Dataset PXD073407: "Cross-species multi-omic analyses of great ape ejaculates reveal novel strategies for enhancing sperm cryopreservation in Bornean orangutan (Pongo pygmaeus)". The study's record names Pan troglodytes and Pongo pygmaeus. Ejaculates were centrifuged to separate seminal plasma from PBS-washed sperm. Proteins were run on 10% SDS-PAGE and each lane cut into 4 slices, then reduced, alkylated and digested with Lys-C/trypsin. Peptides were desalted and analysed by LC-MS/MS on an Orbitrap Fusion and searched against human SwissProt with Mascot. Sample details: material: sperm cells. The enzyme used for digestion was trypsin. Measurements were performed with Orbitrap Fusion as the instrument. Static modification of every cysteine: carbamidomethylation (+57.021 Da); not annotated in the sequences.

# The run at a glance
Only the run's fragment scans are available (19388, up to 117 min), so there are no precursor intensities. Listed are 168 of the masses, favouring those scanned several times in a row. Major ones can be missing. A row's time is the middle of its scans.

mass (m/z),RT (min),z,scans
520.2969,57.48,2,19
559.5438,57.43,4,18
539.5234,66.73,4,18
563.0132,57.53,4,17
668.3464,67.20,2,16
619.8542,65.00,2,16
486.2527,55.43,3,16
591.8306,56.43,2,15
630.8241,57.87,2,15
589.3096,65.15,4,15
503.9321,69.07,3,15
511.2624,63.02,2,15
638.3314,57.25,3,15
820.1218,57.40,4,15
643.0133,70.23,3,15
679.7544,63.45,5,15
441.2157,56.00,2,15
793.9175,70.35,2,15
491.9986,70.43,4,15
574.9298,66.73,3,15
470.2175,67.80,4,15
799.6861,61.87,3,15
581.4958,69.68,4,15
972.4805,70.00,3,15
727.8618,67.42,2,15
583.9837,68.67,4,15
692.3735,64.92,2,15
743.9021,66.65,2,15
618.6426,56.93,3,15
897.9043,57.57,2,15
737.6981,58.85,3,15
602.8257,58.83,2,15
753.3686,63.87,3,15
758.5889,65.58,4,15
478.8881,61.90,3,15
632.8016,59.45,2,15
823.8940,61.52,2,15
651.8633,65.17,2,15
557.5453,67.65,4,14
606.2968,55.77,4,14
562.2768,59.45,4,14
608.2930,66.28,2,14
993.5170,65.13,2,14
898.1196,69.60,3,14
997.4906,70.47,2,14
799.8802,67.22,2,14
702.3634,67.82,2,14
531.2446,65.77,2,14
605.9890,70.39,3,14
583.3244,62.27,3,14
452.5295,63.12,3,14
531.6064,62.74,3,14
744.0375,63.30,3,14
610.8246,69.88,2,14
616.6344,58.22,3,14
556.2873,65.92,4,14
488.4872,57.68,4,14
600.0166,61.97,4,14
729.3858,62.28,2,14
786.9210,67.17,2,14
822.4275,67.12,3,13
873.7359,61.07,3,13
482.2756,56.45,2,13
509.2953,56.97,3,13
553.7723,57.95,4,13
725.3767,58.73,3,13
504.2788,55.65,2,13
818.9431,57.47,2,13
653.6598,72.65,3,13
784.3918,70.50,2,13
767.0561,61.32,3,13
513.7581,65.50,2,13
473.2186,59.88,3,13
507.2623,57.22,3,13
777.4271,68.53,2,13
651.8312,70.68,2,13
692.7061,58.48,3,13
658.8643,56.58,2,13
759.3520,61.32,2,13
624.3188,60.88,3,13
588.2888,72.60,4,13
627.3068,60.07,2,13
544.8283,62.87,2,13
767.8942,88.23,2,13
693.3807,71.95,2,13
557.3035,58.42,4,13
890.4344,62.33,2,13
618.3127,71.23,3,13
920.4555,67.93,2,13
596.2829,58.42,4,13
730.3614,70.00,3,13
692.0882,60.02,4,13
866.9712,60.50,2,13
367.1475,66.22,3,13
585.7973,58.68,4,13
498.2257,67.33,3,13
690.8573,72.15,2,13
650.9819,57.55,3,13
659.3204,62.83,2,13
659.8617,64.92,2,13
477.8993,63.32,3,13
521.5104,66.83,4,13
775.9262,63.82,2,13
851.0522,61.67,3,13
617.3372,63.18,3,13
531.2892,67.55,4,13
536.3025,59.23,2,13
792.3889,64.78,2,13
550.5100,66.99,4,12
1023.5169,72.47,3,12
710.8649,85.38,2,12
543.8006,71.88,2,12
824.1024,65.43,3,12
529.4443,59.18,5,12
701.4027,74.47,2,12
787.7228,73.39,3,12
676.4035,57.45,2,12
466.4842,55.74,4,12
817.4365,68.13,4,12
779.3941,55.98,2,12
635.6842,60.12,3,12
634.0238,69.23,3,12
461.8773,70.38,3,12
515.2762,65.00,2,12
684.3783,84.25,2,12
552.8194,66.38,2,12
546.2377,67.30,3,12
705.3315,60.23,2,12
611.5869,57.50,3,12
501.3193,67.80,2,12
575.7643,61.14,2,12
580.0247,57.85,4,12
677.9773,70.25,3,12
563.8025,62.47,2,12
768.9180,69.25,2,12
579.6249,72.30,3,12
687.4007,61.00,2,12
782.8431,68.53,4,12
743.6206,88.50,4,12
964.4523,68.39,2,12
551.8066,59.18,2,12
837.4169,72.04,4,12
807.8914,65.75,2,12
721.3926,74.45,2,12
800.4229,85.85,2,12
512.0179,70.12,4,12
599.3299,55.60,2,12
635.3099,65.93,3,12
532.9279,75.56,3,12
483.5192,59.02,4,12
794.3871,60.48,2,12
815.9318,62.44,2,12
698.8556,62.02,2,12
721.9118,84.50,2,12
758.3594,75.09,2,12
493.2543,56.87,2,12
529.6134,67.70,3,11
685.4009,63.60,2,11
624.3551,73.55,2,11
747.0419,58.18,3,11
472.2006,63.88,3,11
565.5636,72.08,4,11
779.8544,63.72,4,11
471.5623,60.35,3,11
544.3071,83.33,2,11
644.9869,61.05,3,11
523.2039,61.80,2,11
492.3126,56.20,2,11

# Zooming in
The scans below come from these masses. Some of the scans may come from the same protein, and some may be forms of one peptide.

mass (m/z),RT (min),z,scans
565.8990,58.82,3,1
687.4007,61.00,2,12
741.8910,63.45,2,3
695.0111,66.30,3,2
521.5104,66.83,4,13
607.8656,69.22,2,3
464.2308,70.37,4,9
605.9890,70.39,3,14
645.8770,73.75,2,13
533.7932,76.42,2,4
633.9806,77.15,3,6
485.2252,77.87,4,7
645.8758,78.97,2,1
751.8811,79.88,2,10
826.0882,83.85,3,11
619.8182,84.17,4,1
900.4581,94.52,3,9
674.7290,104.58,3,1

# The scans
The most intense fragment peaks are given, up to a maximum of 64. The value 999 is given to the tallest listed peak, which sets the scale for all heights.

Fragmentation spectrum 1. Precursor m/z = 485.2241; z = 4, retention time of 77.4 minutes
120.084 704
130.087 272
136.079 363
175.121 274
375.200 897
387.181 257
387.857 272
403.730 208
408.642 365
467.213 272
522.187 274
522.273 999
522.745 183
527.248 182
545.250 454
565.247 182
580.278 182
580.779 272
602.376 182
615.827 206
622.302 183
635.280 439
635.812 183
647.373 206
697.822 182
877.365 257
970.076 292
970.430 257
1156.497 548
Best candidate: HPYFYAPELLFFAER, carrying a calcium ion in place of two protons (+37.947 Da) at an undetermined site 90%
Fragment annotation:
| m/z | ion |
|---|---|
| 175.121 | y(1) |
| 375.200 | y(3) |
| 522.273 | y(4) |
| 522.745 | y(8)-H2O(2+) |
| 527.248 | b(4)-H2O |
| 545.250 | b(4) |
| 580.278 | y(9)(2+) |
| 635.280 | b(10)(2+) |
| 1156.497 | b(9) |

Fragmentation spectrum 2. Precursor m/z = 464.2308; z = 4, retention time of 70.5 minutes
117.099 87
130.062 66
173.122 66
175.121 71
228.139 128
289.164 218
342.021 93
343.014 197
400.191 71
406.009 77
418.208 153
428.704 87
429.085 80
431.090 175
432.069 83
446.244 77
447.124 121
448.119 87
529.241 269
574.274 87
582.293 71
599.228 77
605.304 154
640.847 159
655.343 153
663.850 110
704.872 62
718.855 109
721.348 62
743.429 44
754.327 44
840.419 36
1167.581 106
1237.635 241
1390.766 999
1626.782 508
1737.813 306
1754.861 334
Best candidate: no confident match

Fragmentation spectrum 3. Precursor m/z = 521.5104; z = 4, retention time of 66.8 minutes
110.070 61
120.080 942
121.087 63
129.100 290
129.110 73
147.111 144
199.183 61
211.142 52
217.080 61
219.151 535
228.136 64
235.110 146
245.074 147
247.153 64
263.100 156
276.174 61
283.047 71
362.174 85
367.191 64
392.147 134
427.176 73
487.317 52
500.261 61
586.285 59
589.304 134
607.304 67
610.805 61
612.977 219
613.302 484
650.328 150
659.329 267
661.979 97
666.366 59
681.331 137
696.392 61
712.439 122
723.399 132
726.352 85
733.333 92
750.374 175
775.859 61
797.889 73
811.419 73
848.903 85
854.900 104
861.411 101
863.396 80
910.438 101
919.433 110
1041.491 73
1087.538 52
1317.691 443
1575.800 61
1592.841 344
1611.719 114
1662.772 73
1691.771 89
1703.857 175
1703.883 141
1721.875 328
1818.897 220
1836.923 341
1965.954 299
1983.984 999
Best candidate: VFDEFKPLVEEPQNLIK with a calcium ion in place of two protons (+37.947 Da) (unlocalised) 90%
Fragment annotation:
| m/z | ion |
|---|---|
| 120.080 | F immonium |
| 147.111 | y(1) |
| 219.151 | a(2) |
| 228.136 | NL internal |
| 276.174 | FK internal |
| 362.174 | b(3) |
| 392.147 | FDE internal |
| 487.317 | y(4) |
| 610.805 | y(10)(2+) |
| 612.977 | y(15)(3+) |
| 650.328 | y(11)-H2O(2+) |
| 659.329 | y(11)(2+) |
| 712.439 | y(6) |
| 723.399 | y(12)(2+) |
| 910.438 | y(15)-NH3(2+) |
| 1317.691 | y(11) |
| 1575.800 | y(13)-NH3 |
| 1592.841 | y(13) |
| 1703.857 | y(14)-H2O |
| 1721.875 | y(14) |
| 1818.897 | y(15)-H2O |
| 1836.923 | y(15) |
| 1965.954 | y(16)-H2O |
| 1983.984 | y(16) |

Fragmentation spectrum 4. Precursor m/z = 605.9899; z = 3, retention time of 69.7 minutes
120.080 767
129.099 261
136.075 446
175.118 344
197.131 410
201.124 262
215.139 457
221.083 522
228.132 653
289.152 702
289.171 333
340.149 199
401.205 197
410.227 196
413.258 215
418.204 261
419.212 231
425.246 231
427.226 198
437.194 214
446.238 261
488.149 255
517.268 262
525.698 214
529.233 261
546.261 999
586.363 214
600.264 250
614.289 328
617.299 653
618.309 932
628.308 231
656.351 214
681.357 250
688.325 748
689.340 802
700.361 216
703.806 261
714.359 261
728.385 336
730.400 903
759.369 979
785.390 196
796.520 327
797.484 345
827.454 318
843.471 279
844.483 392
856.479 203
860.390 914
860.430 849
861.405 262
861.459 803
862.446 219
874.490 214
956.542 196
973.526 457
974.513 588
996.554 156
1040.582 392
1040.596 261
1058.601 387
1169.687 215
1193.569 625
Best candidate: VQGQLFGILTAAAQEGGR 99%
Fragment annotation:
| m/z | ion |
|---|---|
| 120.080 | F immonium |
| 175.118 | y(1) |
| 228.132 | b(2) |
| 418.204 | y(4) |
| 427.226 | QGQL internal |
| 446.238 | GQLF internal |
| 529.233 | y(5)-NH3 |
| 546.261 | y(5) |
| 600.264 | y(6)-NH3 |
| 617.299 | y(6) |
| 656.351 | b(6)-NH3 |
| 688.325 | y(7) |
| 730.400 | b(7) |
| 759.369 | y(8) |
| 843.471 | b(8) |
| 860.430 | y(9) |
| 956.542 | b(9) |
| 1040.582 | b(10)-NH3 |

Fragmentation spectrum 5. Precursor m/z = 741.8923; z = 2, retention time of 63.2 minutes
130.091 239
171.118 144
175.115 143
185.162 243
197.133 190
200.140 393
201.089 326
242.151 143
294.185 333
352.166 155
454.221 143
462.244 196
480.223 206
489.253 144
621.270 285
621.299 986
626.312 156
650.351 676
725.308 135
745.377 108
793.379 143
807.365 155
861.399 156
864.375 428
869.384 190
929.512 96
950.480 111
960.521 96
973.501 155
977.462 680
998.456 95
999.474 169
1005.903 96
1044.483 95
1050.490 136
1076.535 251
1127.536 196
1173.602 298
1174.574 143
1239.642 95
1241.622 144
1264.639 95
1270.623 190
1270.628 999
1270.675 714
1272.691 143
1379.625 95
Best candidate: VIPPVLGADPFSDR 99%
Fragment annotation:
| m/z | ion |
|---|---|
| 185.162 | a(2) |
| 242.151 | LGA internal |
| 480.223 | y(9)-H2O(2+) |
| 621.299 | y(5) |
| 807.365 | y(7) |
| 864.375 | y(8) |
| 977.462 | y(9) |
| 1076.535 | y(10) |
| 1173.602 | y(11) |
| 1270.628 | y(12) |

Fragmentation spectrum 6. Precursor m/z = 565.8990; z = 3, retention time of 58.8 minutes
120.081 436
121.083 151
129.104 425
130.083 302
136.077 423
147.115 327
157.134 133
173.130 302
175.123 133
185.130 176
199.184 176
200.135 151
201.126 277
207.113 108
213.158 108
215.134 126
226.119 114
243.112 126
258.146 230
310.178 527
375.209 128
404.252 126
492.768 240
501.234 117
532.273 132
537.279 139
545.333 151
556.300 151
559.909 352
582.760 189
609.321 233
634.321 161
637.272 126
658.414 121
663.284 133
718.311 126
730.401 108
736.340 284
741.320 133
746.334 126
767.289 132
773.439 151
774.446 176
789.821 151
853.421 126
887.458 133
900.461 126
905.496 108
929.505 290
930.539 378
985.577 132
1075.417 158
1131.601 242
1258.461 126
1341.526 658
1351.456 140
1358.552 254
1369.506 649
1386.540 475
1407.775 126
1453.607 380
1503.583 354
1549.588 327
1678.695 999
Best candidate: unidentified

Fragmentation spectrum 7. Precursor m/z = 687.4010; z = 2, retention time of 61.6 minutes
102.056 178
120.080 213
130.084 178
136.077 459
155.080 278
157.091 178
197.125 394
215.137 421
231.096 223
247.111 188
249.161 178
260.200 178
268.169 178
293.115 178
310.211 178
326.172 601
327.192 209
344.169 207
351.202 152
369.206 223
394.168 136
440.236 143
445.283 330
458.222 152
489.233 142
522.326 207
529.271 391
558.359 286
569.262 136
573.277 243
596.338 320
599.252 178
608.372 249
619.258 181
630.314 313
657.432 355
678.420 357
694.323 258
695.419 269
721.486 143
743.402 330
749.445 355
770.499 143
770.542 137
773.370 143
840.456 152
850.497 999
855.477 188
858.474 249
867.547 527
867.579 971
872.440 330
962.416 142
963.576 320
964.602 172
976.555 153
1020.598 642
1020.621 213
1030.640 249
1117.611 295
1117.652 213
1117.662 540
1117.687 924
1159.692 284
Best candidate: LTEYPLVINAIK 99%
Fragment annotation:
| m/z | ion |
|---|---|
| 102.056 | E immonium |
| 130.084 | y(1)-NH3 |
| 136.077 | Y immonium |
| 197.125 | b(2)-H2O |
| 215.137 | b(2) |
| 260.200 | y(2) |
| 326.172 | b(3)-H2O |
| 394.168 | TEY internal |
| 445.283 | y(4) |
| 489.233 | b(4)-H2O |
| 558.359 | y(5) |
| 657.432 | y(6) |
| 678.420 | parent-H2O(2+) |
| 770.499 | y(7) |
| 867.579 | y(8) |
| 1030.640 | y(9) |
| 1159.692 | y(10) |

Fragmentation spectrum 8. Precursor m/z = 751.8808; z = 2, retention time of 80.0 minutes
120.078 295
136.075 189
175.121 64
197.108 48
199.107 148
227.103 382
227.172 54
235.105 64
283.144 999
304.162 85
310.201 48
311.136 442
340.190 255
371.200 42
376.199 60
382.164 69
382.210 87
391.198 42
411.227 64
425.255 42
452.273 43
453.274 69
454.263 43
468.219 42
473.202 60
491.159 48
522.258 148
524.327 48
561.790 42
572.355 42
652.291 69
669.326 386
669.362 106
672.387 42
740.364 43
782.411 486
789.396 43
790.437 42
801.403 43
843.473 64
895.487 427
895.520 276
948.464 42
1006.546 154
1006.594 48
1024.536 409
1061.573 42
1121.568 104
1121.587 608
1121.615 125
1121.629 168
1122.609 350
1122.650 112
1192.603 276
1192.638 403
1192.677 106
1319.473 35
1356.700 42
Best candidate: FYAPELLFFAER 99%
Fragment annotation:
| m/z | ion |
|---|---|
| 120.078 | F immonium |
| 136.075 | Y immonium |
| 175.121 | y(1) |
| 227.172 | LL internal |
| 235.105 | YA internal |
| 283.144 | a(2) |
| 304.162 | y(2) |
| 311.136 | b(2) |
| 382.164 | b(3) |
| 522.258 | y(4) |
| 652.291 | y(5)-NH3 |
| 669.326 | y(5) |
| 782.411 | y(6) |
| 895.487 | y(7) |
| 1006.546 | y(8)-H2O |
| 1024.536 | y(8) |
| 1121.587 | y(9) |
| 1192.638 | y(10) |

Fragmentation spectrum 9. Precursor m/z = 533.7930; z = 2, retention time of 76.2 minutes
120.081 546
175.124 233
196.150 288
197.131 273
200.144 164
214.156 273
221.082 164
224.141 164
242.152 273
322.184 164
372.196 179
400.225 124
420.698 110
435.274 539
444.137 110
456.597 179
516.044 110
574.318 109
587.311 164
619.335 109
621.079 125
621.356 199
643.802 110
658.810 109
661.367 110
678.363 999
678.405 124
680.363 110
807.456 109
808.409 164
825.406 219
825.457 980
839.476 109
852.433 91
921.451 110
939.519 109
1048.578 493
Best candidate: QLFGWLFR 99%
Fragment annotation:
| m/z | ion |
|---|---|
| 120.081 | F immonium |
| 175.124 | y(1) |
| 214.156 | a(2) |
| 224.141 | b(2)-H2O |
| 242.152 | b(2) |
| 322.184 | y(2) |
| 372.196 | b(3)-NH3 |
| 435.274 | y(3) |
| 621.356 | y(4) |
| 678.363 | y(5) |
| 808.409 | y(6)-NH3 |
| 825.457 | y(6) |

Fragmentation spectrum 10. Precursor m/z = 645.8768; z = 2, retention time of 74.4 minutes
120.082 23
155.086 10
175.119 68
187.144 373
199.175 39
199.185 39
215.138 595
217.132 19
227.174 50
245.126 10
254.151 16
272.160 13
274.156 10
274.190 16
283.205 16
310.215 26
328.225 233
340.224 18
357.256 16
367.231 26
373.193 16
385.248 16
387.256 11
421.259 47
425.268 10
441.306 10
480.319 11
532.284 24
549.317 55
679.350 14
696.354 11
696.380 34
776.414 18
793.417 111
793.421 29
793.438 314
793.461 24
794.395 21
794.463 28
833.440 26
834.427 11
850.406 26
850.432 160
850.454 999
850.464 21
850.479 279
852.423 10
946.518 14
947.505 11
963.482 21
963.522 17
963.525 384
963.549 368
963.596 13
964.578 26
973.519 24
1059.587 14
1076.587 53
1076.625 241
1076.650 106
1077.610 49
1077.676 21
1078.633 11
Best candidate: TLLLGPFQFVR 99%
Fragment annotation:
| m/z | ion |
|---|---|
| 120.082 | F immonium |
| 175.119 | y(1) |
| 187.144 | a(2) |
| 215.138 | b(2) |
| 227.174 | LL internal |
| 274.190 | y(2) |
| 310.215 | b(3)-H2O |
| 328.225 | b(3) |
| 421.259 | y(3) |
| 441.306 | b(4) |
| 480.319 | b(5)-H2O |
| 532.284 | y(4)-NH3 |
| 549.317 | y(4) |
| 679.350 | y(5)-NH3 |
| 696.380 | y(5) |
| 776.414 | y(6)-NH3 |
| 793.438 | y(6) |
| 833.440 | y(7)-NH3 |
| 850.454 | y(7) |
| 946.518 | y(8)-NH3 |
| 963.549 | y(8) |
| 1059.587 | y(9)-NH3 |
| 1076.625 | y(9) |

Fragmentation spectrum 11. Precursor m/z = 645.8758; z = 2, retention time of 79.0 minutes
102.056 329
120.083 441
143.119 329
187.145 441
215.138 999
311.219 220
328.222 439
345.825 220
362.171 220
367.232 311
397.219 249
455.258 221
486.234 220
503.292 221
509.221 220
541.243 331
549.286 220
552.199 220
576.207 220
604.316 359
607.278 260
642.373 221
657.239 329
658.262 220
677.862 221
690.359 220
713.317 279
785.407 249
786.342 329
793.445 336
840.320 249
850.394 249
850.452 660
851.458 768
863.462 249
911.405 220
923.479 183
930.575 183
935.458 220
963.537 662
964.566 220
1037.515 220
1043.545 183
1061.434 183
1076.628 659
The same precursor as scan 10, but 5 min later. Recurring here: that scan's b(2), b(3), y(6), y(7), y(8) and y(9).
Best candidate: TLLLGPFQFVR 90%
Fragment annotation:
| m/z | ion |
|---|---|
| 120.083 | F immonium |
| 187.145 | a(2) |
| 215.138 | b(2) |
| 328.222 | b(3) |
| 397.219 | y(6)(2+) |
| 793.445 | y(6) |
| 850.452 | y(7) |
| 963.537 | y(8) |
| 1076.628 | y(9) |

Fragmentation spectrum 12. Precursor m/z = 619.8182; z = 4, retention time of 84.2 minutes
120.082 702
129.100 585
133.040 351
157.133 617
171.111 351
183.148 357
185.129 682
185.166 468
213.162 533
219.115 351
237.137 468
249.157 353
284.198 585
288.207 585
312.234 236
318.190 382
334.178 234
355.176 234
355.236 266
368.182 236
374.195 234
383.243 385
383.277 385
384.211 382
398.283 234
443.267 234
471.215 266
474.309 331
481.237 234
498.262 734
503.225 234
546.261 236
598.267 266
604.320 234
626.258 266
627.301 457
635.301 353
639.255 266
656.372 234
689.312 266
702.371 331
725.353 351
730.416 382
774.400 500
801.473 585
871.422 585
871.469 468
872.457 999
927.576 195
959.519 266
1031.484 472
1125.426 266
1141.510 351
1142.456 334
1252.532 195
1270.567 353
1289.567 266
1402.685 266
Best candidate: ALVLVAFAQYLQQCPFEDHVK 90%
Fragment annotation:
| m/z | ion |
|---|---|
| 120.082 | F immonium |
| 157.133 | a(2) |
| 185.129 | b(2) |
| 284.198 | b(3) |
| 383.243 | y(3) |
| 481.237 | y(4)-NH3 |
| 498.262 | y(4) |
| 626.258 | PFEDH internal |
| 627.301 | y(5) |
| 871.422 | y(7) |
| 1031.484 | y(17)-H2O(2+) |
| 1141.510 | y(9)-H2O |
| 1270.567 | y(10)-NH3 |

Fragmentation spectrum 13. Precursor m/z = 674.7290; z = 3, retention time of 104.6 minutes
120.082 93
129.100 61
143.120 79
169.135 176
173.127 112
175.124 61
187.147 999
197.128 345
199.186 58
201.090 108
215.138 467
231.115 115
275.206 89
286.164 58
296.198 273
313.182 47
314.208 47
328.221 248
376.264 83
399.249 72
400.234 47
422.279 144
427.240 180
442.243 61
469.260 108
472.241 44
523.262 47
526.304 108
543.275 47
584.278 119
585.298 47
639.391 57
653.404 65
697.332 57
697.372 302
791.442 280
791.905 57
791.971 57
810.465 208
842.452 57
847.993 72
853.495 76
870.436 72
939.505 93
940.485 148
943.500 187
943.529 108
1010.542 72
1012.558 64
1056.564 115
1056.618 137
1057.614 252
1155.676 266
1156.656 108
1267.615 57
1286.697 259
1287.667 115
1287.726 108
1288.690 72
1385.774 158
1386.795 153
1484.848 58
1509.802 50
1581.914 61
Best candidate: TLLLPVVMVITCFIFKK 99%
Fragment annotation:
| m/z | ion |
|---|---|
| 120.082 | F immonium |
| 129.100 | y(1)-H2O |
| 187.147 | a(2) |
| 197.128 | b(2)-H2O |
| 215.138 | b(2) |
| 231.115 | VM internal |
| 275.206 | y(2) |
| 296.198 | PVV internal |
| 314.208 | VIT internal |
| 328.221 | b(3) |
| 422.279 | y(3) |
| 427.240 | PVVM internal |
| 526.304 | PVVMV internal |
| 639.391 | PVVMVI internal |
| 791.442 | y(13)(2+) |
| 842.452 | y(6) |
| 847.993 | y(14)(2+) |
| 943.500 | y(7) |
| 1155.676 | y(9) |
| 1286.697 | y(10) |
| 1385.774 | y(11) |
| 1484.848 | y(12) |
| 1581.914 | y(13) |

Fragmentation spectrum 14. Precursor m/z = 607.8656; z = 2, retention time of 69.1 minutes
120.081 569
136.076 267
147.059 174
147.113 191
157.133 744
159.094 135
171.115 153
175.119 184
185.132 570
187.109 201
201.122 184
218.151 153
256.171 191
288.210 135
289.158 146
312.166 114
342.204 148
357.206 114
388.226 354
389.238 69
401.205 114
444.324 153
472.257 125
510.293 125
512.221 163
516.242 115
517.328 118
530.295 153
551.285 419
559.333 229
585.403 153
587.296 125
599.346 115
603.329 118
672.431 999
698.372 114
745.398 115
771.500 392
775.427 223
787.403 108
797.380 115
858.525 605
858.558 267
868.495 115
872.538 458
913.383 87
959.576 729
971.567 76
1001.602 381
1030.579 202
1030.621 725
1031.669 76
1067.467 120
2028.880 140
Best candidate: ALATSVLDILAK 99%
Fragment annotation:
| m/z | ion |
|---|---|
| 147.113 | y(1) |
| 157.133 | a(2) |
| 201.122 | y(2)-NH3 |
| 218.151 | y(2) |
| 342.204 | LDI internal |
| 444.324 | y(4) |
| 599.346 | parent-NH3(2+) |
| 672.431 | y(6) |
| 771.500 | y(7) |
| 858.525 | y(8) |
| 959.576 | y(9) |
| 1030.621 | y(10) |

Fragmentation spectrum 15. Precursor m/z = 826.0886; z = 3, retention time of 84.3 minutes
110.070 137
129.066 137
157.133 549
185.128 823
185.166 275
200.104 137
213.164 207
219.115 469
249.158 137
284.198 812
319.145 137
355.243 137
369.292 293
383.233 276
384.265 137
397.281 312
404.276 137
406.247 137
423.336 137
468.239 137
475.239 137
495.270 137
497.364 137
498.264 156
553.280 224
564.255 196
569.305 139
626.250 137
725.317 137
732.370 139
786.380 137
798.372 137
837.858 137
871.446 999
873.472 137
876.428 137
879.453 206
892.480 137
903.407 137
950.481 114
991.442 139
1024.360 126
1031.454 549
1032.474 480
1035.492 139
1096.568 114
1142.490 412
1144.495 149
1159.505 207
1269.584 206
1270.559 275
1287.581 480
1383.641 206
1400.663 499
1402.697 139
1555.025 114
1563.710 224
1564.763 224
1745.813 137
The same neutral mass as scan 12, at another charge and at about the same time. Recurring here: that scan's b(2), b(3), y(3) and y(4).
Best candidate: ALVLVAFAQYLQQCPFEDHVK 99%
Fragment annotation:
| m/z | ion |
|---|---|
| 110.070 | H immonium |
| 157.133 | a(2) |
| 185.128 | b(2) |
| 200.104 | AQ internal |
| 284.198 | b(3) |
| 383.233 | y(3) |
| 397.281 | b(4) |
| 498.264 | y(4) |
| 871.446 | y(7) |
| 1031.454 | y(8) |
| 1142.490 | y(9)-NH3 |
| 1159.505 | y(9) |
| 1269.584 | y(10)-H2O |
| 1270.559 | y(10)-NH3 |
| 1287.581 | y(10) |
| 1383.641 | y(11)-NH3 |
| 1400.663 | y(11) |
| 1563.710 | y(12) |
| 1745.813 | y(14)-NH3 |

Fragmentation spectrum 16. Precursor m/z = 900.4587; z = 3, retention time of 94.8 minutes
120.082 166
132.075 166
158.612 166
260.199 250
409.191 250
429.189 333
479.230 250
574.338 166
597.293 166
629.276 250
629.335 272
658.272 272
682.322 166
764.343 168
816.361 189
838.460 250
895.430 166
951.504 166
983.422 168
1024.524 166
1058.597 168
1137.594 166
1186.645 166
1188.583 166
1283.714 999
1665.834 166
Best candidate: NQWSIIGEFNNLPQEELLQWIK 90%
Fragment annotation:
| m/z | ion |
|---|---|
| 120.082 | F immonium |
| 260.199 | y(2) |
| 429.189 | b(3) |
| 574.338 | y(4) |
| 597.293 | PQEEL internal |
| 1058.597 | y(8) |
| 1186.645 | y(9) |
| 1283.714 | y(10) |

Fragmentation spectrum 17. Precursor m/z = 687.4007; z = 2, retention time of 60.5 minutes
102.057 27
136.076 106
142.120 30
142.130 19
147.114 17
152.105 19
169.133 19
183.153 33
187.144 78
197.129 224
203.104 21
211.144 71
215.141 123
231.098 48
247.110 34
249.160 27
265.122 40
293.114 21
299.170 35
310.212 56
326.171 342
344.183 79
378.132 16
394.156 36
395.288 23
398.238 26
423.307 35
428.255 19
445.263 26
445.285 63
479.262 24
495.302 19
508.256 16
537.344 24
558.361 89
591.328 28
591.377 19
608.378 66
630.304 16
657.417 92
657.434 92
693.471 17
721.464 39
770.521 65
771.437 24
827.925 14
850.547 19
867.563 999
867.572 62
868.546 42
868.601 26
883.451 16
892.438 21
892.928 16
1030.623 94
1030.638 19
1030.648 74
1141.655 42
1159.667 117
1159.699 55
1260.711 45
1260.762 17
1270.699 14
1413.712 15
Same precursor as scan 7. Recurring here: scan 7's b(2), y(4), y(5), y(6), y(8), y(9) and y(10).
Best candidate: LTEYPLVINAIK 99%
Fragment annotation:
| m/z | ion |
|---|---|
| 102.057 | E immonium |
| 136.076 | Y immonium |
| 147.114 | y(1) |
| 187.144 | a(2) |
| 197.129 | b(2)-H2O |
| 203.104 | TE-CO internal |
| 211.144 | PL internal |
| 215.141 | b(2) |
| 231.098 | TE internal |
| 265.122 | EY-CO internal |
| 293.114 | EY internal |
| 299.170 | INA internal |
| 310.212 | PLV internal |
| 326.171 | b(3)-H2O |
| 344.183 | b(3) |
| 398.238 | VINA internal |
| 428.255 | y(4)-NH3 |
| 445.285 | y(4) |
| 537.344 | PLVIN internal |
| 558.361 | y(5) |
| 608.378 | PLVINA internal |
| 657.434 | y(6) |
| 770.521 | y(7) |
| 850.547 | y(8)-NH3 |
| 867.563 | y(8) |
| 1030.623 | y(9) |
| 1141.655 | y(10)-H2O |
| 1159.667 | y(10) |
| 1260.711 | y(11) |

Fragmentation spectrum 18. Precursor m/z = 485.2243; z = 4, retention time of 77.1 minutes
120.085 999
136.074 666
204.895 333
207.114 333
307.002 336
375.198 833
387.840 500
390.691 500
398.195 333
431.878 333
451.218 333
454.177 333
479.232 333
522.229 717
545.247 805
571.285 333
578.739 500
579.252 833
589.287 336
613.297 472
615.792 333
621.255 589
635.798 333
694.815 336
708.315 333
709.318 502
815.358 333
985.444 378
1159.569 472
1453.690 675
Best candidate: HPYFYAPELLFFAER, carrying a potassium ion in place of a proton (+37.956 Da) at an undetermined site 40%
Fragment annotation:
| m/z | ion |
|---|---|
| 136.074 | Y immonium |
| 375.198 | y(3) |
| 545.247 | b(4) |
| 571.285 | y(9)-H2O(2+) |
| 578.739 | b(9)(2+) |
| 615.792 | y(10)(2+) |
| 708.315 | b(5) |
| 1159.569 | y(9) |

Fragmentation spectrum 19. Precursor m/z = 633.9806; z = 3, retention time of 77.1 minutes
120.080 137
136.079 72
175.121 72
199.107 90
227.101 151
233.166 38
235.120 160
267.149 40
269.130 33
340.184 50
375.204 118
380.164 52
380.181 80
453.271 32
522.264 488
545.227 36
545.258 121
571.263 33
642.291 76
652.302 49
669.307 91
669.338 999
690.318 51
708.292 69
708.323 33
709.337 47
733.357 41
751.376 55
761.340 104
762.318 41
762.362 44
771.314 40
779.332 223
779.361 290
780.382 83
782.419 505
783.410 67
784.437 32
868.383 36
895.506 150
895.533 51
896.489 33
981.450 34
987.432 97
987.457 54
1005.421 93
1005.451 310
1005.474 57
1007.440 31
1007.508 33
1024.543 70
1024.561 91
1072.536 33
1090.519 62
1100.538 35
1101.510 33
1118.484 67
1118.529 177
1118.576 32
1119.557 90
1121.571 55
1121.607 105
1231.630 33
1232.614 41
Relative to scan 1, this peptide measures about 37.95 Da lighter. Recurring here: that scan's b(4), y(1), y(3) and y(4). Moved by the same mass: that scan's b(9) to 1118.529.
Best candidate: HPYFYAPELLFFAER 99%
Fragment annotation:
| m/z | ion |
|---|---|
| 120.080 | F immonium |
| 175.121 | y(1) |
| 199.107 | PE-CO internal |
| 227.101 | PE internal |
| 235.120 | b(2) |
| 375.204 | y(3) |
| 453.271 | PELL internal |
| 522.264 | y(4) |
| 545.258 | b(4) |
| 642.291 | PYFYA internal |
| 652.302 | y(5)-NH3 |
| 669.338 | y(5) |
| 708.323 | b(5) |
| 761.340 | b(6)-H2O |
| 779.361 | b(6) |
| 782.419 | y(6) |
| 895.506 | y(7) |
| 987.432 | b(8)-H2O |
| 1005.451 | b(8) |
| 1007.508 | y(8)-NH3 |
| 1024.543 | y(8) |
| 1100.538 | b(9)-H2O |
| 1118.529 | b(9) |
| 1121.607 | y(9) |
| 1231.630 | b(10) |

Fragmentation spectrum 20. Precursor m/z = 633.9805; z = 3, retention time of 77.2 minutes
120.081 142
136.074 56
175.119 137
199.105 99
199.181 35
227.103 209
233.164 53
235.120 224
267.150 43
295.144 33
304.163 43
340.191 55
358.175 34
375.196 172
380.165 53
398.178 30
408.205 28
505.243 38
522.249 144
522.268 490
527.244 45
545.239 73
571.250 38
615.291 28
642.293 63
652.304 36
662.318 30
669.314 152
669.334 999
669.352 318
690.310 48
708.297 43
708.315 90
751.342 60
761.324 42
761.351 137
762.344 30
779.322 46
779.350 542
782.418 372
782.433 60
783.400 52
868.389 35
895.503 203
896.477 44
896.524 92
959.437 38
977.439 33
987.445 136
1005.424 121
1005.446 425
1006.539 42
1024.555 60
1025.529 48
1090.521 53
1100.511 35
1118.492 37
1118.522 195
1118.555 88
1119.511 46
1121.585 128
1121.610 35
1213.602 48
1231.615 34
The same precursor as scan 19 and at about the same time. Recurring here: that scan's y(1), y(3), y(4), y(5), y(6), y(7), y(8) and y(9).
Best candidate: HPYFYAPELLFFAER 99%
Fragment annotation:
| m/z | ion |
|---|---|
| 120.081 | F immonium |
| 136.074 | Y immonium |
| 175.119 | y(1) |
| 199.105 | PE-CO internal |
| 227.103 | PE internal |
| 235.120 | b(2) |
| 267.150 | FF-CO internal |
| 295.144 | FF internal |
| 304.163 | y(2) |
| 358.175 | y(3)-NH3 |
| 375.196 | y(3) |
| 380.165 | b(3)-H2O |
| 398.178 | b(3) |
| 505.243 | y(4)-NH3 |
| 522.268 | y(4) |
| 527.244 | b(4)-H2O |
| 545.239 | YFYA internal |
| 642.293 | PYFYA internal |
| 652.304 | y(5)-NH3 |
| 669.334 | y(5) |
| 669.352 | y(11)-H2O(2+) |
| 690.310 | b(5)-H2O |
| 708.315 | b(5) |
| 761.351 | b(6)-H2O |
| 779.350 | b(6) |
| 782.418 | y(6) |
| 895.503 | y(7) |
| 987.445 | b(8)-H2O |
| 1005.446 | b(8) |
| 1006.539 | y(8)-H2O |
| 1024.555 | y(8) |
| 1100.511 | b(9)-H2O |
| 1118.522 | b(9) |
| 1121.610 | y(9) |
| 1213.602 | b(10)-H2O |
| 1231.615 | b(10) |

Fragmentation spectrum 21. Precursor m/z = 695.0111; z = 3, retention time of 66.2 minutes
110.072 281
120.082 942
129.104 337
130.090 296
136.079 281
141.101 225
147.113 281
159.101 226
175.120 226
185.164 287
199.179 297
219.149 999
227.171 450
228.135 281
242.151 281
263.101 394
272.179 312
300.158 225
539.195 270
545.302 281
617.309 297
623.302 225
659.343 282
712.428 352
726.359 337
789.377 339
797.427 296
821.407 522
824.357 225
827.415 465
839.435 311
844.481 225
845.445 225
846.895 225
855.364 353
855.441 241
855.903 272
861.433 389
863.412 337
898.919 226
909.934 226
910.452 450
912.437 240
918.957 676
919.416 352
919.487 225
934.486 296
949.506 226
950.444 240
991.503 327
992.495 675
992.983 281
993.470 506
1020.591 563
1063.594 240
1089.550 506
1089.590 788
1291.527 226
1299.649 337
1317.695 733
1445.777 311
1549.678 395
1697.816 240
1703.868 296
The same neutral mass as scan 3, at another charge. Recurring here: that scan's y(1), y(6), y(11) and y(11)(2+).
Best candidate: VFDEFKPLVEEPQNLIK plus a calcium ion in place of two protons (+37.947 Da), site not determined 90%
Fragment annotation:
| m/z | ion |
|---|---|
| 120.082 | F immonium |
| 129.104 | y(1)-H2O |
| 147.113 | y(1) |
| 219.149 | a(2) |
| 659.343 | y(11)(2+) |
| 712.428 | y(6) |
| 846.895 | b(14)-H2O(2+) |
| 855.903 | b(14)(2+) |
| 861.433 | y(14)(2+) |
| 909.934 | y(15)-H2O(2+) |
| 910.452 | y(15)-NH3(2+) |
| 912.437 | b(15)(2+) |
| 918.957 | y(15)(2+) |
| 992.495 | y(16)(2+) |
| 1299.649 | y(11)-H2O |
| 1317.695 | y(11) |
| 1445.777 | y(12) |
| 1703.868 | y(14)-H2O |

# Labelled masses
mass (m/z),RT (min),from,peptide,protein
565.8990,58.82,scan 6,not assigned,-
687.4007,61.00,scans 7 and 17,LTEYPLVINAIK,DPY19L2
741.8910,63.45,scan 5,VIPPVLGADPFSDR,CCDC63
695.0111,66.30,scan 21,VFDEFKPLVEEPQNLIK with a calcium ion in place of two protons (+37.947 Da); the site is not settled,ALB
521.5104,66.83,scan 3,"VFDEFKPLVEEPQNLIK, carrying a calcium ion in place of two protons (+37.947 Da) at an undetermined site",ALB
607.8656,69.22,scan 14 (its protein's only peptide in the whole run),ALATSVLDILAK,DNAH1 (rests on one peptide)
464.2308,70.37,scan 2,not assigned,-
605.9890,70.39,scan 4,VQGQLFGILTAAAQEGGR,Mitochondria-eating protein (A0A803KL28)
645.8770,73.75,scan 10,TLLLGPFQFVR,DPY19L2
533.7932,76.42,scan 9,QLFGWLFR,DPY19L2
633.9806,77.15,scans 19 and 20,HPYFYAPELLFFAER,ALB
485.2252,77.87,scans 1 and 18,"HPYFYAPELLFFAER, carrying a calcium ion in place of two protons (+37.947 Da) at an undetermined site",ALB
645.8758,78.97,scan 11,TLLLGPFQFVR,DPY19L2
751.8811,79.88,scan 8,FYAPELLFFAER,ALB
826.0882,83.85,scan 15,ALVLVAFAQYLQQCPFEDHVK,ALB
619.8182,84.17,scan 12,ALVLVAFAQYLQQCPFEDHVK,ALB
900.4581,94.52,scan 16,NQWSIIGEFNNLPQEELLQWIK,DPY19L2
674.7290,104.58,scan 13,TLLLPVVMVITCFIFKK,DPY19L2

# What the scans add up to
- Scans 1, 3, 8, 12, 15, 19, 20 and 21: 4 peptides of Albumin (ALB, H2RBT1). These scans cover residues 45-65, 170-184 and 397-413 of its 609 residues. Scan 18 may belong here too.
- Scans 7, 9, 10, 11, 13, 16 and 17: 5 peptides of Dpy-19-like 2 (DPY19L2, H2Q6D7). These scans cover residues 76-86, 178-189, 495-511, 575-582 and 607-628 of its 758 residues.